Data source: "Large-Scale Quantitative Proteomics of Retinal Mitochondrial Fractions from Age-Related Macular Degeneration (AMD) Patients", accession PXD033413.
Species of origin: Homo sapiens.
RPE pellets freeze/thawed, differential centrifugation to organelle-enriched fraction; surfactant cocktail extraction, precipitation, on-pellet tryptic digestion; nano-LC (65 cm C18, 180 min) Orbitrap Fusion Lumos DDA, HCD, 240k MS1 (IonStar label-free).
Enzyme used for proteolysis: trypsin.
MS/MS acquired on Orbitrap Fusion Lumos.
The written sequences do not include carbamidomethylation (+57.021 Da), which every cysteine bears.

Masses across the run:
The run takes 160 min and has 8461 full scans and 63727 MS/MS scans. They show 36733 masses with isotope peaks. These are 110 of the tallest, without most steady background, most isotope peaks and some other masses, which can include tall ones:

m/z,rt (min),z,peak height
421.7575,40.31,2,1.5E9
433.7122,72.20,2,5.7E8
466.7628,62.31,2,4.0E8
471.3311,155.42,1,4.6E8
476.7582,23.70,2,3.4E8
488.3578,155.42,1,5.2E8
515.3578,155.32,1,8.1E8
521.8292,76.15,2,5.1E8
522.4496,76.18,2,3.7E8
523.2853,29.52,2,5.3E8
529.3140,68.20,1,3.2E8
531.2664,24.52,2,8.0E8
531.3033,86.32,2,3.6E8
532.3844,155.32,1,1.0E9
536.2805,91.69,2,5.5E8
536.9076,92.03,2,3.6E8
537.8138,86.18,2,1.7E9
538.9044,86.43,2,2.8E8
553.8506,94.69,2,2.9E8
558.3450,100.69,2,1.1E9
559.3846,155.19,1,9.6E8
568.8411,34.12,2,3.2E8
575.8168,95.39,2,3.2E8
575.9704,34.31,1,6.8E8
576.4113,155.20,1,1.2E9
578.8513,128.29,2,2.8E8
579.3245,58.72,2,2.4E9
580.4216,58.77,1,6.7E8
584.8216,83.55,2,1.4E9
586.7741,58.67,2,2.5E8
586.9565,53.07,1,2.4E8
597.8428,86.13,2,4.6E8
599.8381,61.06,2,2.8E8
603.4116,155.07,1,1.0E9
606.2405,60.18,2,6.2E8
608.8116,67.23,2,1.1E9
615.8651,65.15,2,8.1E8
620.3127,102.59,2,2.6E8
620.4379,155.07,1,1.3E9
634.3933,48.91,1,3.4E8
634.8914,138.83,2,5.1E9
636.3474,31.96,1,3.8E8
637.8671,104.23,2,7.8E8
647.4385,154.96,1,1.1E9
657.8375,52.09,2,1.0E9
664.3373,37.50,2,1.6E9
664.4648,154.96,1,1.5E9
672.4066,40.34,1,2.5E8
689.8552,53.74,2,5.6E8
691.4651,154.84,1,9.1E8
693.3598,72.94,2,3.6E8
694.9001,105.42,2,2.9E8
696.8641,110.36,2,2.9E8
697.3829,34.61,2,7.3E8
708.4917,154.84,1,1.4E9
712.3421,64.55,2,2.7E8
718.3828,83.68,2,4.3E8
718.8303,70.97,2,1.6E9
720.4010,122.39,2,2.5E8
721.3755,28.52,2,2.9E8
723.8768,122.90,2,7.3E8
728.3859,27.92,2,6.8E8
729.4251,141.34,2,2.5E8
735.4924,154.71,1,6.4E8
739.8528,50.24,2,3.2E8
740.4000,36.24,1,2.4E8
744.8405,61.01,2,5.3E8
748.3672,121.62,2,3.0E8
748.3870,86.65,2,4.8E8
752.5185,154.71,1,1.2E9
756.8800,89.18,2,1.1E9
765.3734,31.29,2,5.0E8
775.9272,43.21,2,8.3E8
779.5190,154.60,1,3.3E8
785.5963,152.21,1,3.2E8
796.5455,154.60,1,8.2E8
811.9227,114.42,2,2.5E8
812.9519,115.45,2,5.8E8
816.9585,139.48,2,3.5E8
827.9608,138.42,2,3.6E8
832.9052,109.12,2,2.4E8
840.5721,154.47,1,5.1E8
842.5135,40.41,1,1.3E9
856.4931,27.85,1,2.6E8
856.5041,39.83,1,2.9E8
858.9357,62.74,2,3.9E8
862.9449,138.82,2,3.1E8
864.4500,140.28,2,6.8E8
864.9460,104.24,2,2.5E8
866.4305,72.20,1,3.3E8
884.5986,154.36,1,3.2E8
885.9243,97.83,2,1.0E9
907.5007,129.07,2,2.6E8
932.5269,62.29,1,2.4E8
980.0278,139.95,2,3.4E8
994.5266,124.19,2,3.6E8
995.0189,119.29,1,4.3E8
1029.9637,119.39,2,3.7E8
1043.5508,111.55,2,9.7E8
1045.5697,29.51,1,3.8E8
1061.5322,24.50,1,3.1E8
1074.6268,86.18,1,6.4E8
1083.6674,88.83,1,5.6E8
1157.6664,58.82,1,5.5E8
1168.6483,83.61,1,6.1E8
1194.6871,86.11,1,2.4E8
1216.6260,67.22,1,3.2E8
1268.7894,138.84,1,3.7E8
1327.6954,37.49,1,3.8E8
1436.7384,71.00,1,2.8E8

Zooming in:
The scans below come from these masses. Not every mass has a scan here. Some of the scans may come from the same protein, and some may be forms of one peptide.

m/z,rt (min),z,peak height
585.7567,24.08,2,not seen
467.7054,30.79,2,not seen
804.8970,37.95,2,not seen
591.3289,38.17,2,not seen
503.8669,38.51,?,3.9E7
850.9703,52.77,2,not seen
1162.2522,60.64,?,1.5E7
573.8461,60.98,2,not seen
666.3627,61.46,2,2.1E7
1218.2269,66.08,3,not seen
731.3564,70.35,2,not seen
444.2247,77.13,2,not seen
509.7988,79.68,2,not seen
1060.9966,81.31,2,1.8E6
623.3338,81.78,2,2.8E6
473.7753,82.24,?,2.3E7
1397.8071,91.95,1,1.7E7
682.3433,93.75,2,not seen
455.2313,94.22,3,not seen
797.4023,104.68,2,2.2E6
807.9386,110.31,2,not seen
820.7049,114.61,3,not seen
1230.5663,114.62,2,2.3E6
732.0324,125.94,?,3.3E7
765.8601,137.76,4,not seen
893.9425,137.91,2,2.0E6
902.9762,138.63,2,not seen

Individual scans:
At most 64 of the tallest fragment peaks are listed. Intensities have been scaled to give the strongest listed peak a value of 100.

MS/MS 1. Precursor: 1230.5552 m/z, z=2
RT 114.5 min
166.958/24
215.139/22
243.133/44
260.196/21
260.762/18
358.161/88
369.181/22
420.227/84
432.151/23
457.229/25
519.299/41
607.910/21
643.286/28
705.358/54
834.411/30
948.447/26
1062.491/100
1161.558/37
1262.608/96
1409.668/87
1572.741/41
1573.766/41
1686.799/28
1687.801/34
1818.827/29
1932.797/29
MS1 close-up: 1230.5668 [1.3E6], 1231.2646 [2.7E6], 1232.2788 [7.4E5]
Call: LEDVADMNYFTVNNEGEVCIK
Confidence: 0.99
From: Long-chain-fatty-acid--CoA ligase 5 (ACSL5, Q9ULC5)
Fragment matches: {"215.139": "a2", "243.133": "b2", "260.196": "y2", "358.161": "b3", "420.227": "y3", "457.229": "b4", "519.299": "y4", "643.286": "b6", "705.358": "y6", "834.411": "y7", "948.447": "y8", "1062.491": "y9", "1161.558": "y10", "1262.608": "y11", "1409.668": "y12", "1572.741": "y13", "1686.799": "y14", "1687.801": "y14 iso1"}

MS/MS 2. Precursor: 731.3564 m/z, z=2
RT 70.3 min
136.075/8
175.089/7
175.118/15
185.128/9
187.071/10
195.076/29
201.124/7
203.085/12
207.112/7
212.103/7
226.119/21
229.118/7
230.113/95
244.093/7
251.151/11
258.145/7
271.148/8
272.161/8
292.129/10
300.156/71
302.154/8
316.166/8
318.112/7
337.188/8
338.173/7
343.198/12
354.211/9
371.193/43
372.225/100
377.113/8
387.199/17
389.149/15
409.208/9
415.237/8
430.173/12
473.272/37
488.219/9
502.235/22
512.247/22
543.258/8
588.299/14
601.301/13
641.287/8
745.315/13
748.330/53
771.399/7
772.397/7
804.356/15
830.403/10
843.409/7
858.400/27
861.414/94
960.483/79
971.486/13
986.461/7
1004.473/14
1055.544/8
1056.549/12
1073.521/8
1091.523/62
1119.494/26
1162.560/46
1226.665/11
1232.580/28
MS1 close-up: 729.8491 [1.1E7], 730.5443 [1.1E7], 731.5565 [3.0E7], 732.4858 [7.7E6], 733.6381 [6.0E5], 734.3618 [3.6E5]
Call: ADIAMVICDTPQK
Confidence: 0.99
From: Long-chain-fatty-acid--CoA ligase 5 (ACSL5, Q9ULC5)
Fragment matches: {"175.089": "internal AM-CO", "185.128": "internal IA", "187.071": "b2", "201.124": "internal DI-CO", "203.085": "internal AM", "226.119": "internal PQ", "229.118": "internal DI", "258.145": "y2-NH3", "272.161": "a3", "300.156": "b3", "302.154": "internal AMV", "343.198": "a4", "354.211": "y3-H2O", "371.193": "b4", "372.225": "y3", "377.113": "internal CDT", "389.149": "internal ICD", "415.237": "internal IAMV", "473.272": "y4", "488.219": "internal VICD", "502.235": "b5", "588.299": "y5", "601.301": "b6", "748.330": "y6", "843.409": "y7-H2O", "861.414": "y7", "960.483": "y8", "1073.521": "y9-H2O", "1091.523": "y9", "1162.560": "y10"}

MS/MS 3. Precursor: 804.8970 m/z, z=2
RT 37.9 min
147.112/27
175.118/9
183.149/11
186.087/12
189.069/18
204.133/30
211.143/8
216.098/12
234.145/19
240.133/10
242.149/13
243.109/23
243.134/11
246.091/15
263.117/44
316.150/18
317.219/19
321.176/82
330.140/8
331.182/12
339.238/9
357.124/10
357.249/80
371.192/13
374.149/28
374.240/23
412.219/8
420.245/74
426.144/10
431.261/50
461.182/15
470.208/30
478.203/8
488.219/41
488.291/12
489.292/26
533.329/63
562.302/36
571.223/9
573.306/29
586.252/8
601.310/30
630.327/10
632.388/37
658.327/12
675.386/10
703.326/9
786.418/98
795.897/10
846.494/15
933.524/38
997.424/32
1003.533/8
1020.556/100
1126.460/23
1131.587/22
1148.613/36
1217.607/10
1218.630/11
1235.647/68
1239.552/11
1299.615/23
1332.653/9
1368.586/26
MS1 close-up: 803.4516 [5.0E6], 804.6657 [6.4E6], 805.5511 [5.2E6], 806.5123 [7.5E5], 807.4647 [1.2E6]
Call: MGGQSQSSDVVIVSSK
Confidence: 0.99
From: Protein OS-9 (OS9, Q13438)
Fragment matches: {"147.112": "y1", "186.087": "internal GQ", "189.069": "b2", "216.098": "internal QS", "234.145": "y2", "243.109": "internal GGQ", "246.091": "b3", "321.176": "y3", "330.140": "internal GGQS", "357.124": "b4-NH3", "374.149": "b4", "420.245": "y4", "461.182": "b5", "533.329": "y5", "571.223": "b6-H2O", "795.897": "parent-H2O^2+", "846.494": "y8", "933.524": "y9", "1003.533": "y10-NH3", "1020.556": "y10", "1131.587": "y11-NH3", "1148.613": "y11", "1218.630": "y12-NH3", "1235.647": "y12"}

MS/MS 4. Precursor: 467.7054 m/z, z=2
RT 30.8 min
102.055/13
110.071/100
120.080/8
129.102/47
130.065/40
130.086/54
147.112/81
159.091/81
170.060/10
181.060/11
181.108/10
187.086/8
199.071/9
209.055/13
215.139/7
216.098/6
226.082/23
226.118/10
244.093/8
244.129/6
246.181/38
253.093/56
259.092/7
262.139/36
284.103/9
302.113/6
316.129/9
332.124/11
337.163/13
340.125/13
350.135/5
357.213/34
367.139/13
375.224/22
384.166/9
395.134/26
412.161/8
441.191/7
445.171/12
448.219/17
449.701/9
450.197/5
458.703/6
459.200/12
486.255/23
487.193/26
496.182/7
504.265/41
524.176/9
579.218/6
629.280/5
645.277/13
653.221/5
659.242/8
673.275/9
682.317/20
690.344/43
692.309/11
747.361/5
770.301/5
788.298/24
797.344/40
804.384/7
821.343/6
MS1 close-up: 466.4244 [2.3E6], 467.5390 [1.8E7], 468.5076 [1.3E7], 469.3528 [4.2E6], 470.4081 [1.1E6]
Call: HDSFWDK
Confidence: 0.99
From: Long-chain-fatty-acid--CoA ligase 5 (ACSL5, Q9ULC5)
Fragment matches: {"110.071": "immonium H", "120.080": "immonium F", "129.102": "y1-H2O", "130.086": "y1-NH3", "147.112": "y1", "159.091": "immonium W", "244.129": "y2-H2O", "253.093": "b2", "262.139": "y2", "302.113": "internal WD", "332.124": "internal DSF-H2O", "340.125": "b3", "350.135": "internal DSF", "448.219": "y3", "458.703": "parent-H2O^2+", "459.200": "a4", "487.193": "b4", "645.277": "a5", "673.275": "b5", "682.317": "y5", "788.298": "b6", "797.344": "y6"}
Likely also present: ENWEEVK (2+), giving b2 244.093, y2 246.181, y3 375.224, y4 504.265, y5 690.344, y6 804.384

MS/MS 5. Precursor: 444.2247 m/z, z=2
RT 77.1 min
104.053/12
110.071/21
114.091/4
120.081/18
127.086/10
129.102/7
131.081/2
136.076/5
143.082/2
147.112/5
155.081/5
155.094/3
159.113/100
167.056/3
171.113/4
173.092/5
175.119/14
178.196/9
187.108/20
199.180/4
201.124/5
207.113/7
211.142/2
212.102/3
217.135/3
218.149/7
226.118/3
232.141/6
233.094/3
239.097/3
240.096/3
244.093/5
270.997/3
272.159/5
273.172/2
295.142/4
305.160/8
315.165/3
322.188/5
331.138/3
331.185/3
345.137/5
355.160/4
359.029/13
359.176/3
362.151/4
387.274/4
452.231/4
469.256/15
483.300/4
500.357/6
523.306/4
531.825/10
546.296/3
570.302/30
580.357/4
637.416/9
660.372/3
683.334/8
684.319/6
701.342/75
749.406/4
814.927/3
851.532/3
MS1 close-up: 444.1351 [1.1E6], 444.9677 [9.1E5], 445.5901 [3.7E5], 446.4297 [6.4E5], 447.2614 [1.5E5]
Call: SVMTFFR
Confidence: 0.99
From: Long-chain-fatty-acid--CoA ligase 5 (ACSL5, Q9ULC5)
Fragment matches: {"104.053": "immonium M", "120.081": "immonium F", "159.113": "a2", "175.119": "y1", "187.108": "b2", "233.094": "internal MT", "295.142": "internal FF", "305.160": "y2-NH3", "322.188": "y2", "452.231": "y3-NH3", "469.256": "y3", "570.302": "y4", "683.334": "y5-H2O", "684.319": "y5-NH3", "701.342": "y5"}

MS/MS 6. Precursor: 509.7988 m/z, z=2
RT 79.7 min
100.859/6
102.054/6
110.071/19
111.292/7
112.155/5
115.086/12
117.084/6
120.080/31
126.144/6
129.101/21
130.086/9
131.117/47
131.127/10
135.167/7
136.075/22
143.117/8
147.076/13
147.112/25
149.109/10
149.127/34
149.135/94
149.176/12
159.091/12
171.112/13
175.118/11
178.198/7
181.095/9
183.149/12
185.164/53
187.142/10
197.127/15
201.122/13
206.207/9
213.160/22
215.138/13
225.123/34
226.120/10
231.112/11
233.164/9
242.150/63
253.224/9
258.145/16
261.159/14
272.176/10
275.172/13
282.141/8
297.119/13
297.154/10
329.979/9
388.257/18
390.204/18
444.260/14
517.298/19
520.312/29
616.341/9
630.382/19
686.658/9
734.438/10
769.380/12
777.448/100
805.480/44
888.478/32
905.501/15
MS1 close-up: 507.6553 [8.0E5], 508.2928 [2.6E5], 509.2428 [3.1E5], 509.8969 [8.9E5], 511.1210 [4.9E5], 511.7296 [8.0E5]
Call: LQFLELQK
Confidence: 0.99
From: RAD50-interacting protein 1 (RINT1, Q6NUQ1)
Fragment matches: {"102.054": "immonium E", "120.080": "immonium F", "129.101": "y1-H2O", "130.086": "y1-NH3", "147.112": "y1", "225.123": "b2-NH3", "242.150": "b2", "258.145": "y2-NH3", "275.172": "y2", "388.257": "y3", "390.204": "internal FLE", "444.260": "y7-H2O^2+", "517.298": "y4", "630.382": "y5", "777.448": "y6", "888.478": "y7-NH3", "905.501": "y7"}

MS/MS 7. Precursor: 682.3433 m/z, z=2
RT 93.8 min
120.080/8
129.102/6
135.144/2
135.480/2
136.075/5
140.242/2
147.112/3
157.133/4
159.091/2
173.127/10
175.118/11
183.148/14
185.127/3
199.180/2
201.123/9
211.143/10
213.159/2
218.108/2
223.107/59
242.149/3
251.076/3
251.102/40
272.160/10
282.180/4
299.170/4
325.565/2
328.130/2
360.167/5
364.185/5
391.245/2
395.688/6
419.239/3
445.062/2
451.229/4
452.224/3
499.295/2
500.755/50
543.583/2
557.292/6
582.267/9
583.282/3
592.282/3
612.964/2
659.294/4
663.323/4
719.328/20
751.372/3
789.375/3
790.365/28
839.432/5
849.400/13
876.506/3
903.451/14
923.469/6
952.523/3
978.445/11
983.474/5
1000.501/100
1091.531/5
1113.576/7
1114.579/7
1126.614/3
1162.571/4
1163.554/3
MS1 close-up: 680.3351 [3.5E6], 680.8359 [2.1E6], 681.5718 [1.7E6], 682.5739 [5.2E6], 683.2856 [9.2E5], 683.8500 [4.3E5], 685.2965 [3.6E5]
Call: SYLPLAHMFER
Confidence: 0.99
From: Long-chain-fatty-acid--CoA ligase 5 (ACSL5, Q9ULC5) (or a close relative)
Fragment matches: {"120.080": "immonium F", "136.075": "immonium Y", "157.133": "internal LA-CO", "175.118": "y1", "183.148": "internal LP-CO", "185.127": "internal LA", "211.143": "internal LP", "223.107": "a2", "251.102": "b2", "282.180": "internal PLA", "360.167": "y5^2+", "364.185": "b3", "395.688": "y6^2+", "419.239": "internal PLAH", "451.229": "y3", "452.224": "y7^2+", "500.755": "y8^2+", "557.292": "y9^2+", "582.267": "y4", "719.328": "y5", "790.365": "y6", "903.451": "y7", "983.474": "y8-NH3", "1000.501": "y8", "1113.576": "y9", "1114.579": "y9 iso1"}

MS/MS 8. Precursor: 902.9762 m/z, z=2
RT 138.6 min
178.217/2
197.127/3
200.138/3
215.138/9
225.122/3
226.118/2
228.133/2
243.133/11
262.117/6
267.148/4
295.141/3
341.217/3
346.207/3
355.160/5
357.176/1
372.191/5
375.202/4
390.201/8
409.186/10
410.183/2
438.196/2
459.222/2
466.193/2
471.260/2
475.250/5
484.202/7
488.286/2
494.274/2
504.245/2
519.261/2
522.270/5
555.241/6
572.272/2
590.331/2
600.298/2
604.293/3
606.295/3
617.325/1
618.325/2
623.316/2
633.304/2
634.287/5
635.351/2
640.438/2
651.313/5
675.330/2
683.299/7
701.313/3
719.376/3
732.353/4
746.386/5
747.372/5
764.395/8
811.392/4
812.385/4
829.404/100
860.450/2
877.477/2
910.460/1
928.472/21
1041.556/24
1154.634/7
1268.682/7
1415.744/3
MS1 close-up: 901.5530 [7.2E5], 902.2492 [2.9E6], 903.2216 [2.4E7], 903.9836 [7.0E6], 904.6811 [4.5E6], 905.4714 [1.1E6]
Call: EIFFNILVPGAEEAQK
Confidence: 0.99
From: Protein OS-9 (OS9, Q13438)
Fragment matches: {"197.127": "internal VP", "200.138": "internal NI-CO", "215.138": "a2", "225.122": "b2-H2O", "226.118": "internal PGA", "228.133": "internal NI", "243.133": "b2", "262.117": "internal FN", "267.148": "internal FF-CO", "295.141": "internal FF", "341.217": "internal NIL", "346.207": "y3", "355.160": "internal PGAE", "372.191": "b3-H2O", "375.202": "internal FNI", "390.201": "b3", "409.186": "internal FFN", "475.250": "y4", "484.202": "internal PGAEE", "488.286": "internal FNIL", "519.261": "b4-H2O", "522.270": "internal IFFN", "555.241": "internal PGAEEA", "604.293": "y5", "623.316": "a5", "633.304": "b5-H2O", "634.287": "b5-NH3", "651.313": "b5", "675.330": "y6", "732.353": "y7", "746.386": "b6-H2O", "747.372": "b6-NH3", "764.395": "b6", "811.392": "y8-H2O", "829.404": "y8", "860.450": "b7-NH3", "877.477": "b7", "910.460": "y9-H2O", "928.472": "y9", "1041.556": "y10", "1154.634": "y11", "1268.682": "y12", "1415.744": "y13"}

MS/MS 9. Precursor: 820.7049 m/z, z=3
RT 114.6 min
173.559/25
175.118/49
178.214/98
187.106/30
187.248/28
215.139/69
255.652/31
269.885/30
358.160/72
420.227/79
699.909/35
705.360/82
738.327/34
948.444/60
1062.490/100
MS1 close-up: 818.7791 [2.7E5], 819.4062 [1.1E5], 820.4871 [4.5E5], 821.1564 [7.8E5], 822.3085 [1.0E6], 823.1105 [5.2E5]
Same neutral mass as scan 1, at another charge and at about the same time. Shared peaks include scan 1's b3, y3, y6, y8 and y9.
Call: LEDVADMNYFTVNNEGEVCIK
Confidence: 0.90
From: Long-chain-fatty-acid--CoA ligase 5 (ACSL5, Q9ULC5)
Fragment matches: {"215.139": "a2", "358.160": "b3", "420.227": "y3", "705.360": "y6", "948.444": "y8", "1062.490": "y9"}

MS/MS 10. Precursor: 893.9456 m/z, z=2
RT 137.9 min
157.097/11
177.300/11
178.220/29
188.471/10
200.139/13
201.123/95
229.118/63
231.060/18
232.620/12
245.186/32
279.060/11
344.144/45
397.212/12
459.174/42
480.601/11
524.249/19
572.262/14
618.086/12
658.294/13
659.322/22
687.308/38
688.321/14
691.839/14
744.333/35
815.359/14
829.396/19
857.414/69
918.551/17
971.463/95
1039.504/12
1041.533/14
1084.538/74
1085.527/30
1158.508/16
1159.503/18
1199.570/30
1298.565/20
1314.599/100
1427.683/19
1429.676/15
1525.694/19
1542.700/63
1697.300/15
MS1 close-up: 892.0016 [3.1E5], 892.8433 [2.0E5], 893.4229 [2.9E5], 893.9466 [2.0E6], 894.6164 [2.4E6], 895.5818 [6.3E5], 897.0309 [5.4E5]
Call: GVTEHYGINIDDIDLI
Confidence: 0.99
From: Serine palmitoyltransferase 1 (SPTLC1, O15269)
Fragment matches: {"157.097": "b2", "201.123": "internal VT", "229.118": "internal ID", "231.060": "internal DD", "245.186": "y2", "344.144": "internal IDD", "459.174": "internal DDID", "524.249": "b5", "687.308": "b6", "744.333": "b7", "857.414": "b8", "971.463": "b9", "1084.538": "b10", "1199.570": "b11", "1314.599": "b12", "1427.683": "b13", "1525.694": "b14-NH3", "1542.700": "b14"}

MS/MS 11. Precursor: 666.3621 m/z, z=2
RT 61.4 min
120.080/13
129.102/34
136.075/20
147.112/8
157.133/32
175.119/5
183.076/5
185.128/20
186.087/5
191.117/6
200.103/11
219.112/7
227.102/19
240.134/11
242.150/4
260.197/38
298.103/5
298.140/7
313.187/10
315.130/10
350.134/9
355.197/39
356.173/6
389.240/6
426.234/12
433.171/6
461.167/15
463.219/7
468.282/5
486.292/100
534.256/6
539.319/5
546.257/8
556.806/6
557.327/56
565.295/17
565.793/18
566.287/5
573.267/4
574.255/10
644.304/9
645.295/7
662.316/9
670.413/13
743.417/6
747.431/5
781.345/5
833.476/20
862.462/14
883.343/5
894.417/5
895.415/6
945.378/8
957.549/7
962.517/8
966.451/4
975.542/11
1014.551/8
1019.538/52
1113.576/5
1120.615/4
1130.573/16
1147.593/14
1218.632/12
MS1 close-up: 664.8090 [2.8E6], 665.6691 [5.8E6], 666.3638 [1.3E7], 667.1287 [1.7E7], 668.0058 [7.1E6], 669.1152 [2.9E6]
Call: LAQGEYIAPEKI
Confidence: 0.99
From: Long-chain-fatty-acid--CoA ligase 5 (ACSL5, Q9ULC5) (or a close relative)
Fragment matches: {"136.075": "immonium Y", "157.133": "a2", "185.128": "b2", "186.087": "internal QG", "200.103": "internal AQ", "227.102": "internal PE", "260.197": "y2", "298.140": "internal APE", "313.187": "b3", "315.130": "internal QGE", "350.134": "internal GEY", "355.197": "internal PEK", "389.240": "y3", "426.234": "internal APEK", "463.219": "internal GEYI", "468.282": "y4-H2O", "486.292": "y4", "539.319": "y5-H2O", "557.327": "y5", "565.295": "y10-H2O^2+", "565.793": "y10-NH3^2+", "644.304": "b6-H2O", "645.295": "b6-NH3", "662.316": "b6", "670.413": "y6", "833.476": "y7", "962.517": "y8", "1019.538": "y9", "1130.573": "y10-NH3", "1147.593": "y10", "1218.632": "y11"}

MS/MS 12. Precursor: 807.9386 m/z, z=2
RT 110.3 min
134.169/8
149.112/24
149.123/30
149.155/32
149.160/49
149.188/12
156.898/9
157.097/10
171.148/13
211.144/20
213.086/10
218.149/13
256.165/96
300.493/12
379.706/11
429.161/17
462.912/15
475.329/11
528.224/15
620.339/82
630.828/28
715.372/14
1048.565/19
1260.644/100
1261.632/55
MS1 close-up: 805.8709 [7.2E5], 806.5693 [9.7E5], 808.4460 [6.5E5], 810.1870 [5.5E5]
Call: GVVVPDTDVLPSFAAK
Confidence: 0.90
From: Long-chain-fatty-acid--CoA ligase 5 (ACSL5, Q9ULC5)
Fragment matches: {"157.097": "b2", "211.144": "internal LP", "213.086": "internal PD", "218.149": "y2", "256.165": "b3", "429.161": "internal PDTD", "620.339": "y6", "630.828": "y12^2+", "1048.565": "y10", "1260.644": "y12"}

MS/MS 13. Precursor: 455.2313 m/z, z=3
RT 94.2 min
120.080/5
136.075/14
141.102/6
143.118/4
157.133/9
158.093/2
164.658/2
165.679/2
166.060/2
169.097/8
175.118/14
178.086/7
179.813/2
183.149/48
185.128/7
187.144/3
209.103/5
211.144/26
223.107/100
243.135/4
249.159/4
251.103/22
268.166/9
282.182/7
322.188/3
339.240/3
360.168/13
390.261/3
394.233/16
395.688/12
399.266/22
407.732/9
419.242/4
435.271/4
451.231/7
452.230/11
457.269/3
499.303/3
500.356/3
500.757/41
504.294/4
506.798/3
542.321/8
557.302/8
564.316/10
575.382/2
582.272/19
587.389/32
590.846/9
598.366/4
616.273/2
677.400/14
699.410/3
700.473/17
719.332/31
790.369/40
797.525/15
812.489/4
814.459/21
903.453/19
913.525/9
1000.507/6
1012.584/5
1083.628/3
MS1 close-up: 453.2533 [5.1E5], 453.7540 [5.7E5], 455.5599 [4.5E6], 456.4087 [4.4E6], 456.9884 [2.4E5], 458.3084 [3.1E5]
Same neutral mass as scan 7, in a different charge state and at about the same time. Recurring here: scan 7's y5^2+, y6, y6^2+, y7, y7^2+, y8, y8^2+ and y9^2+.
Call: SYLPLAHMFER
Confidence: 0.99
From: Long-chain-fatty-acid--CoA ligase 5 (ACSL5, Q9ULC5) (or a close relative)
Fragment matches: {"120.080": "immonium F", "136.075": "immonium Y", "157.133": "internal LA-CO", "158.093": "y1-NH3", "175.118": "y1", "183.149": "internal LP-CO", "185.128": "internal LA", "209.103": "internal AH", "211.144": "internal LP", "223.107": "a2", "251.103": "b2", "282.182": "internal PLA", "322.188": "internal LAH", "360.168": "y5^2+", "395.688": "y6^2+", "419.242": "internal PLAH", "451.231": "y3", "452.230": "y7^2+", "500.757": "y8^2+", "557.302": "y9^2+", "582.272": "y4", "719.332": "y5", "790.369": "y6", "903.453": "y7", "1000.507": "y8"}

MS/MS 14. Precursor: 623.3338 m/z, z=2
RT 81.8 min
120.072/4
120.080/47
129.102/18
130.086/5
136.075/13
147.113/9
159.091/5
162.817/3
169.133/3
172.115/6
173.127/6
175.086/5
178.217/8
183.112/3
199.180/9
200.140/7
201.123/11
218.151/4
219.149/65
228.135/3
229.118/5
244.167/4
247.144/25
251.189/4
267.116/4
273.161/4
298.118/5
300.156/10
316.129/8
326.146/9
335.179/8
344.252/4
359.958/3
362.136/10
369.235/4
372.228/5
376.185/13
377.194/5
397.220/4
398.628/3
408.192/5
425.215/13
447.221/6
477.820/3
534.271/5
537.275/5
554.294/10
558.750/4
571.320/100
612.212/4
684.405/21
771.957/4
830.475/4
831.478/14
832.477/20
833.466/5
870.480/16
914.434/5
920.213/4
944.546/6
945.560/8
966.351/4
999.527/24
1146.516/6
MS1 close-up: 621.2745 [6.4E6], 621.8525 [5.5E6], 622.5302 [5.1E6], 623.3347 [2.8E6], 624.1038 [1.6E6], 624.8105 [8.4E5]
Call: FVEWIPNNVK
Confidence: 0.99
From: Tubulin beta-4B chain (TUBB4B, P68371) (or a close relative)
Fragment matches: {"120.080": "immonium F", "129.102": "y1-H2O", "130.086": "y1-NH3", "147.113": "y1", "159.091": "immonium W", "201.123": "internal VE-CO", "219.149": "a2", "229.118": "internal VE", "247.144": "b2", "298.118": "internal EW-H2O", "316.129": "internal EW", "326.146": "internal PNN", "376.185": "b3", "397.220": "internal WIP", "425.215": "internal PNNV", "554.294": "y5-NH3", "571.320": "y5", "684.405": "y6", "870.480": "y7", "999.527": "y8"}

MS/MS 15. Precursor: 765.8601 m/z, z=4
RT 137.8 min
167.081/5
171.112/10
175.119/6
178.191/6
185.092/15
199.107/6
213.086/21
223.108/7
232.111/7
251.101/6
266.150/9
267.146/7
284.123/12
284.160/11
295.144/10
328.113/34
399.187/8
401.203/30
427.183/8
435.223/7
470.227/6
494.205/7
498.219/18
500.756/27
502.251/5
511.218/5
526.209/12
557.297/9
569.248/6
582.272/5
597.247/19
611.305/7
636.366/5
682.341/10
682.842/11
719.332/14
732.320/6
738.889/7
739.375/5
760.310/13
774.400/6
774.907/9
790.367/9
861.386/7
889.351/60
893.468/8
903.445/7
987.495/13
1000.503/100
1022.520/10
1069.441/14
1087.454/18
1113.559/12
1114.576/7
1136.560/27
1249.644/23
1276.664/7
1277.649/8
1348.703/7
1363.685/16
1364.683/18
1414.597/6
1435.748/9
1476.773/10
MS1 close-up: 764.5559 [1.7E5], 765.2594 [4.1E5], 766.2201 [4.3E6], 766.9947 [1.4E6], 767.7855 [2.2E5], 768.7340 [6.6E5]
Compared with scan 13, the neutral mass is about 1696.74 Da heavier. The peaks in common include that scan's y1, y4, y5, y6, y7, y8, y8^2+ and y9^2+.
Call: CVEHAYEPTPDDVAISYLPLAHMFER
Confidence: 0.99
From: Long-chain-fatty-acid--CoA ligase 5 (ACSL5, Q9ULC5)
Fragment matches: {"171.112": "internal VA", "175.119": "y1", "185.092": "internal PD-CO", "199.107": "internal PT", "213.086": "internal PD", "223.108": "internal SY-CO", "232.111": "a2", "251.101": "internal SY", "328.113": "internal PDD", "427.183": "internal PDDV", "435.223": "internal AISY", "498.219": "internal PDDVA", "500.756": "y8^2+", "526.209": "b4", "557.297": "y9^2+", "569.248": "a5", "582.272": "y4", "597.247": "b5", "611.305": "internal PDDVAI", "682.341": "y11^2+", "682.842": "y11^2+ iso1", "719.332": "y5", "738.889": "y12^2+", "760.310": "b6", "774.400": "y13^2+", "774.907": "y13^2+ iso1", "790.367": "y6", "889.351": "b7", "903.445": "y7", "987.495": "y17^2+", "1000.503": "y8", "1069.441": "b9-H2O", "1087.454": "b9", "1276.664": "y10", "1363.685": "y11", "1364.683": "y11 iso1", "1476.773": "y12"}

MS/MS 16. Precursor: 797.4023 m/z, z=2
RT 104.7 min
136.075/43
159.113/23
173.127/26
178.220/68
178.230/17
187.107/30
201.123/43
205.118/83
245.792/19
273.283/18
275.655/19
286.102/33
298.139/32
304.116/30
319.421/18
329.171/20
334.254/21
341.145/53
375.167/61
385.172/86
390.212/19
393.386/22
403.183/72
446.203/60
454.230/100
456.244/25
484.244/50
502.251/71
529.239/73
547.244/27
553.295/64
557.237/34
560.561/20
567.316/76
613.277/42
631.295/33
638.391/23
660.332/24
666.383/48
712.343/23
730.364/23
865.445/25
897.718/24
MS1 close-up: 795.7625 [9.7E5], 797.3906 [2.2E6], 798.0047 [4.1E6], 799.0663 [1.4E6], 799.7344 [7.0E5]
Call: VSDTVVEPYNATLSV
Confidence: 0.90
From: Tubulin beta-4B chain (TUBB4B, P68371) (or a close relative)
Fragment matches: {"136.075": "immonium Y", "159.113": "a2", "187.107": "b2", "205.118": "y2", "286.102": "internal SDT-H2O", "304.116": "internal SDT", "375.167": "internal PYN", "385.172": "b4-H2O", "403.183": "b4", "446.203": "internal PYNA", "484.244": "b5-H2O", "502.251": "b5", "660.332": "internal PYNATL", "712.343": "b7-H2O", "730.364": "b7"}

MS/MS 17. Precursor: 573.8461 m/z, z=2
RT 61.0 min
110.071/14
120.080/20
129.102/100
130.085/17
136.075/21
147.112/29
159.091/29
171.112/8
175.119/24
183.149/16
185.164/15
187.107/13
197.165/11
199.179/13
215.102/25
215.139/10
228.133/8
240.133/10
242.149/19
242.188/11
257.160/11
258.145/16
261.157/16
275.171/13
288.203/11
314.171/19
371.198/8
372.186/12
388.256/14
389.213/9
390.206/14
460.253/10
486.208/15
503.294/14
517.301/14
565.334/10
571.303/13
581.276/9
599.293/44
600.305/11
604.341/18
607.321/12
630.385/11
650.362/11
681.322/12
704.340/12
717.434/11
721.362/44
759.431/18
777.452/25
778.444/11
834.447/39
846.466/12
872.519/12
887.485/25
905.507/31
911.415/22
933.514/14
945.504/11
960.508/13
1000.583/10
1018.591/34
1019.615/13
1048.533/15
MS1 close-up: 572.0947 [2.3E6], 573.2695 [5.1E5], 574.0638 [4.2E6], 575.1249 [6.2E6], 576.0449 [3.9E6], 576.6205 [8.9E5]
Against scan 6, this peptide measures about 128.09 Da heavier. The peaks in common include that scan's y1, y2, y3, y4, y5, y6 and y7.
Call: KLQFLELQK
Confidence: 0.99
From: RAD50-interacting protein 1 (RINT1, Q6NUQ1)
Fragment matches: {"120.080": "immonium F", "129.102": "y1-H2O", "130.085": "y1-NH3", "147.112": "y1", "242.188": "b2", "257.160": "y2-H2O", "258.145": "y2-NH3", "275.171": "y2", "388.256": "y3", "517.301": "y4", "565.334": "parent-NH3^2+", "630.385": "y5", "759.431": "b6", "777.452": "y6", "872.519": "b7", "887.485": "y7-H2O", "905.507": "y7", "1000.583": "b8", "1018.591": "y8"}

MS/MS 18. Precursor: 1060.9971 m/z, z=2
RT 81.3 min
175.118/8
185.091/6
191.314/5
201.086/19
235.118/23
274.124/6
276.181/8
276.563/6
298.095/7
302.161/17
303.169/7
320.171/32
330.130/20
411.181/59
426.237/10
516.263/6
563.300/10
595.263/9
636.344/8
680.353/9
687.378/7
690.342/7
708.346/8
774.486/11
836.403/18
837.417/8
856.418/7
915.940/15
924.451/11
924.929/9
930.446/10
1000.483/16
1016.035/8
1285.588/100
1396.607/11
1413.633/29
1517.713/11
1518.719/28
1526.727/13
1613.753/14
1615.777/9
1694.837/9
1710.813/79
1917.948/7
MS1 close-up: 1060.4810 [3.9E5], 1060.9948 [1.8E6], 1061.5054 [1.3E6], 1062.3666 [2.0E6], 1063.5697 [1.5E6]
Call: LCHPSLQPEEYMAYVQR
Confidence: 0.99
From: Protein OS-9 (OS9, Q13438)
Fragment matches: {"175.118": "y1", "185.091": "internal PS", "235.118": "internal HP", "274.124": "b2", "298.095": "internal CH", "411.181": "b3", "595.263": "b5", "636.344": "y5", "680.353": "a6", "690.342": "b6-H2O", "708.346": "b6", "836.403": "b7", "924.451": "y15^2+", "930.446": "y7", "1285.588": "y10", "1396.607": "y11-NH3", "1413.633": "y11", "1526.727": "y12", "1613.753": "y13", "1710.813": "y14"}

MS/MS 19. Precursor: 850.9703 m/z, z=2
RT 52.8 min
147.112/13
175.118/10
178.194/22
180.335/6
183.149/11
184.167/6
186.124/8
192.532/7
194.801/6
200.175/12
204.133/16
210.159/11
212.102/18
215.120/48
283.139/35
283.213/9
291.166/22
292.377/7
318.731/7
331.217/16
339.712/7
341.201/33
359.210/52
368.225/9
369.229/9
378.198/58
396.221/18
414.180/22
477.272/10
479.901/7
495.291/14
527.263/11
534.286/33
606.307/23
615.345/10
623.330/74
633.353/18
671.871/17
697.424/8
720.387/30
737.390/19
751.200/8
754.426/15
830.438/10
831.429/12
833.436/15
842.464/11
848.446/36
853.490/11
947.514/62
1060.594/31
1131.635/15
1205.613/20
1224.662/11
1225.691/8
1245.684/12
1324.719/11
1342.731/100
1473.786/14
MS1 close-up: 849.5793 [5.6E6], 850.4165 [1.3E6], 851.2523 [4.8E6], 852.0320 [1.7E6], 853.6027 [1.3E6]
Call: KVMPNAIVQSVGVSSGK
Confidence: 0.99
From: Apoptosis-inducing factor 1, mitochondrial (AIFM1, O95831)
Fragment matches: {"147.112": "y1", "186.124": "y2-H2O", "200.175": "a2", "204.133": "y2", "210.159": "b2-H2O", "212.102": "internal PN", "283.139": "internal PNA", "291.166": "y3", "331.217": "a3", "341.201": "b3-H2O", "359.210": "b3", "378.198": "y4", "396.221": "internal PNAI", "414.180": "internal MPNA", "477.272": "y5", "495.291": "internal PNAIV", "534.286": "y6", "615.345": "y7-H2O", "623.330": "b6-H2O", "633.353": "y7", "671.871": "y14^2+", "720.387": "y8", "737.390": "y15^2+", "754.426": "b7", "830.438": "y9-H2O", "831.429": "y9-NH3", "842.464": "parent-NH3^2+", "848.446": "y9", "853.490": "b8", "947.514": "y10", "1060.594": "y11", "1131.635": "y12", "1224.662": "b12", "1245.684": "y13", "1324.719": "y14-H2O", "1342.731": "y14", "1473.786": "y15"}

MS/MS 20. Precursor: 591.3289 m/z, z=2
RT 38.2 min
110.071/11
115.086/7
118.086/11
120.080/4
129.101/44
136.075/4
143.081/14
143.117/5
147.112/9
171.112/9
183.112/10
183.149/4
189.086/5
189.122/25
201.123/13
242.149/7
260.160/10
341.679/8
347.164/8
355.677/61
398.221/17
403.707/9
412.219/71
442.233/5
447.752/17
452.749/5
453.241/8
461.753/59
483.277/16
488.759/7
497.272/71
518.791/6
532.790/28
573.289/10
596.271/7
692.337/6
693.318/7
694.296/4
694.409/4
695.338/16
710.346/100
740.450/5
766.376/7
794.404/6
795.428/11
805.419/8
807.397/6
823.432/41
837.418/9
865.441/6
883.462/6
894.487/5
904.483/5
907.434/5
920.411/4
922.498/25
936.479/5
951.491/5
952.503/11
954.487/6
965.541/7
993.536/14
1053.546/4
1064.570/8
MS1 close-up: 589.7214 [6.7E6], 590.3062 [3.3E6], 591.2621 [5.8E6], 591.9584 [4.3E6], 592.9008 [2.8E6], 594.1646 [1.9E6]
Call: KVETDHIVAAV
Confidence: 0.99
From: Apoptosis-inducing factor 1, mitochondrial (AIFM1, O95831)
Fragment matches: {"110.071": "immonium H", "115.086": "internal AA-CO", "118.086": "y1", "143.081": "internal AA", "171.112": "y2-H2O", "189.122": "y2", "242.149": "y3-H2O", "260.160": "y3", "347.164": "b6-NH3^2+", "355.677": "b6^2+", "403.707": "b7-NH3^2+", "412.219": "b7^2+", "452.749": "b8-H2O^2+", "453.241": "b8-NH3^2+", "461.753": "b8^2+", "488.759": "b9-NH3^2+", "497.272": "b9^2+", "532.790": "b10^2+", "573.289": "b5", "692.337": "b6-H2O", "693.318": "b6-NH3", "710.346": "b6", "805.419": "b7-H2O", "823.432": "b7", "904.483": "b8-H2O", "922.498": "b8", "936.479": "y9-H2O", "954.487": "y9", "965.541": "a9", "993.536": "b9", "1064.570": "b10"}

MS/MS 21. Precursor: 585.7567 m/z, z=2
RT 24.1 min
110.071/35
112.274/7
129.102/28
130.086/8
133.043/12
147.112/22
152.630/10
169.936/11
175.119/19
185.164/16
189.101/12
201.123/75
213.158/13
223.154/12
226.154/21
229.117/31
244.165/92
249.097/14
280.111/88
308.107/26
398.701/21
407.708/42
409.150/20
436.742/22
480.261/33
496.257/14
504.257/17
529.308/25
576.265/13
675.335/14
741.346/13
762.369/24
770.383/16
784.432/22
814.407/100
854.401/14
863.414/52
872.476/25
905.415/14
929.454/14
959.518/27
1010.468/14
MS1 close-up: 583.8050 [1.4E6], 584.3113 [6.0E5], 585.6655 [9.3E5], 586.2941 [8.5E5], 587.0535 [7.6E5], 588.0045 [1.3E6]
Call: CFTSGTTGDPK
Confidence: 0.99
From: Long-chain-fatty-acid--CoA ligase 5 (ACSL5, Q9ULC5)
Fragment matches: {"129.102": "y1-H2O", "130.086": "y1-NH3", "133.043": "a1", "147.112": "y1", "226.154": "y2-H2O", "244.165": "y2", "280.111": "a2", "308.107": "b2", "409.150": "b3", "675.335": "y7", "762.369": "y8", "863.414": "y9", "1010.468": "y10"}

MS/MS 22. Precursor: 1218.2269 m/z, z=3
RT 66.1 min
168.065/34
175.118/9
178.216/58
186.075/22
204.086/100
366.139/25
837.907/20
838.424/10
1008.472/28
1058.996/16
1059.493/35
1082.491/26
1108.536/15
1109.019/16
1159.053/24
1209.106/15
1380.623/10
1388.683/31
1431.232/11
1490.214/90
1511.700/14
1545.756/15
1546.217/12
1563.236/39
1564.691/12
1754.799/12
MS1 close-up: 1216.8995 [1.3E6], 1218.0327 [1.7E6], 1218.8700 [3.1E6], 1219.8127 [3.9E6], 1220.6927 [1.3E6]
Call: FVNVTVTPEDQCRPNNVCTGVLTR, carrying an N-glycan of composition HexNAc2Hex2Fuc1 (+876.322 Da) at an undetermined site
Confidence: 0.90
From: Azurocidin (AZU1, P20160)
Fragment matches: {"168.065": "HexNAc-2H2O oxonium", "175.118": "y1", "186.075": "HexNAc-H2O oxonium", "204.086": "HexNAc oxonium", "366.139": "HexHexNAc oxonium", "837.907": "y14^2+", "1008.472": "y17^2+", "1058.996": "y18^2+", "1059.493": "y18^2+ iso1", "1108.536": "y19^2+", "1159.053": "y20^2+", "1388.683": "Y0^2+", "1490.214": "Y1^2+", "1563.236": "Y1+Fuc^2+"}

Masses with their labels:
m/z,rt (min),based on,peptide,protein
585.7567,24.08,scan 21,CFTSGTTGDPK,ACSL5
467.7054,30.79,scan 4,HDSFWDK,ACSL5
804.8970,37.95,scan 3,MGGQSQSSDVVIVSSK,OS9
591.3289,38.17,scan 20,KVETDHIVAAV,AIFM1
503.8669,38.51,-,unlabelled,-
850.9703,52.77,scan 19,KVMPNAIVQSVGVSSGK,AIFM1
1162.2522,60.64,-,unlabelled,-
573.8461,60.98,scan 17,KLQFLELQK,RINT1
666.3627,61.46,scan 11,LAQGEYIAPEKI,ACSL5 (or a close relative)
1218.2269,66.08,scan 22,FVNVTVTPEDQCRPNNVCTGVLTR + an N-glycan of composition HexNAc2Hex2Fuc1 (+876.322 Da) (site open),AZU1
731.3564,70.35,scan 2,ADIAMVICDTPQK,ACSL5
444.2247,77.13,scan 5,SVMTFFR,ACSL5
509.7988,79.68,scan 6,LQFLELQK,RINT1
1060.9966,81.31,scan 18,LCHPSLQPEEYMAYVQR,OS9
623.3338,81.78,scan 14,FVEWIPNNVK,TUBB4B (or a close relative)
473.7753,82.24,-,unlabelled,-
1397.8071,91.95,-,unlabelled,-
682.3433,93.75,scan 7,SYLPLAHMFER,ACSL5 (or a close relative)
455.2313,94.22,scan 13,SYLPLAHMFER,ACSL5 (or a close relative)
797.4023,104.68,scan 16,VSDTVVEPYNATLSV,TUBB4B (or a close relative)
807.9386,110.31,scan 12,GVVVPDTDVLPSFAAK,ACSL5
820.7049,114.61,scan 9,LEDVADMNYFTVNNEGEVCIK,ACSL5
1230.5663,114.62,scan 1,LEDVADMNYFTVNNEGEVCIK,ACSL5
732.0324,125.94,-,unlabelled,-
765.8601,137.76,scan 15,CVEHAYEPTPDDVAISYLPLAHMFER,ACSL5
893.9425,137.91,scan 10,GVTEHYGINIDDIDLI,SPTLC1
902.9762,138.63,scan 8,EIFFNILVPGAEEAQK,OS9

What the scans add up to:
- Scans 1, 2, 4, 5, 7, 9, 11, 12, 13, 15 and 21: 9 peptides of Long-chain-fatty-acid--CoA ligase 5 (ACSL5, Q9ULC5). These scans cover residues 178-190, 259-269, 288-313, 393-399, 426-432, 476-496, 547-558 and 584-599 of its 683 residues. 2 of the peptides could also come from a close relative.
- Scans 3, 8 and 18: 3 peptides of Protein OS-9 (OS9, Q13438). These scans cover residues 51-66, 245-261 and 620-635 of its 667 residues.
- Scans 6 and 17: 2 peptides of RAD50-interacting protein 1 (RINT1, Q6NUQ1). These scans cover residues 502-510 of its 792 residues.
- Scans 14 and 16: 2 peptides of Tubulin beta-4B chain (TUBB4B, P68371). These scans cover residues 175-189 and 341-350 of its 445 residues. Each could also come from a close relative.
- Scans 19 and 20: 2 peptides of Apoptosis-inducing factor 1, mitochondrial (AIFM1, O95831). These scans cover residues 362-378 and 388-398 of its 613 residues.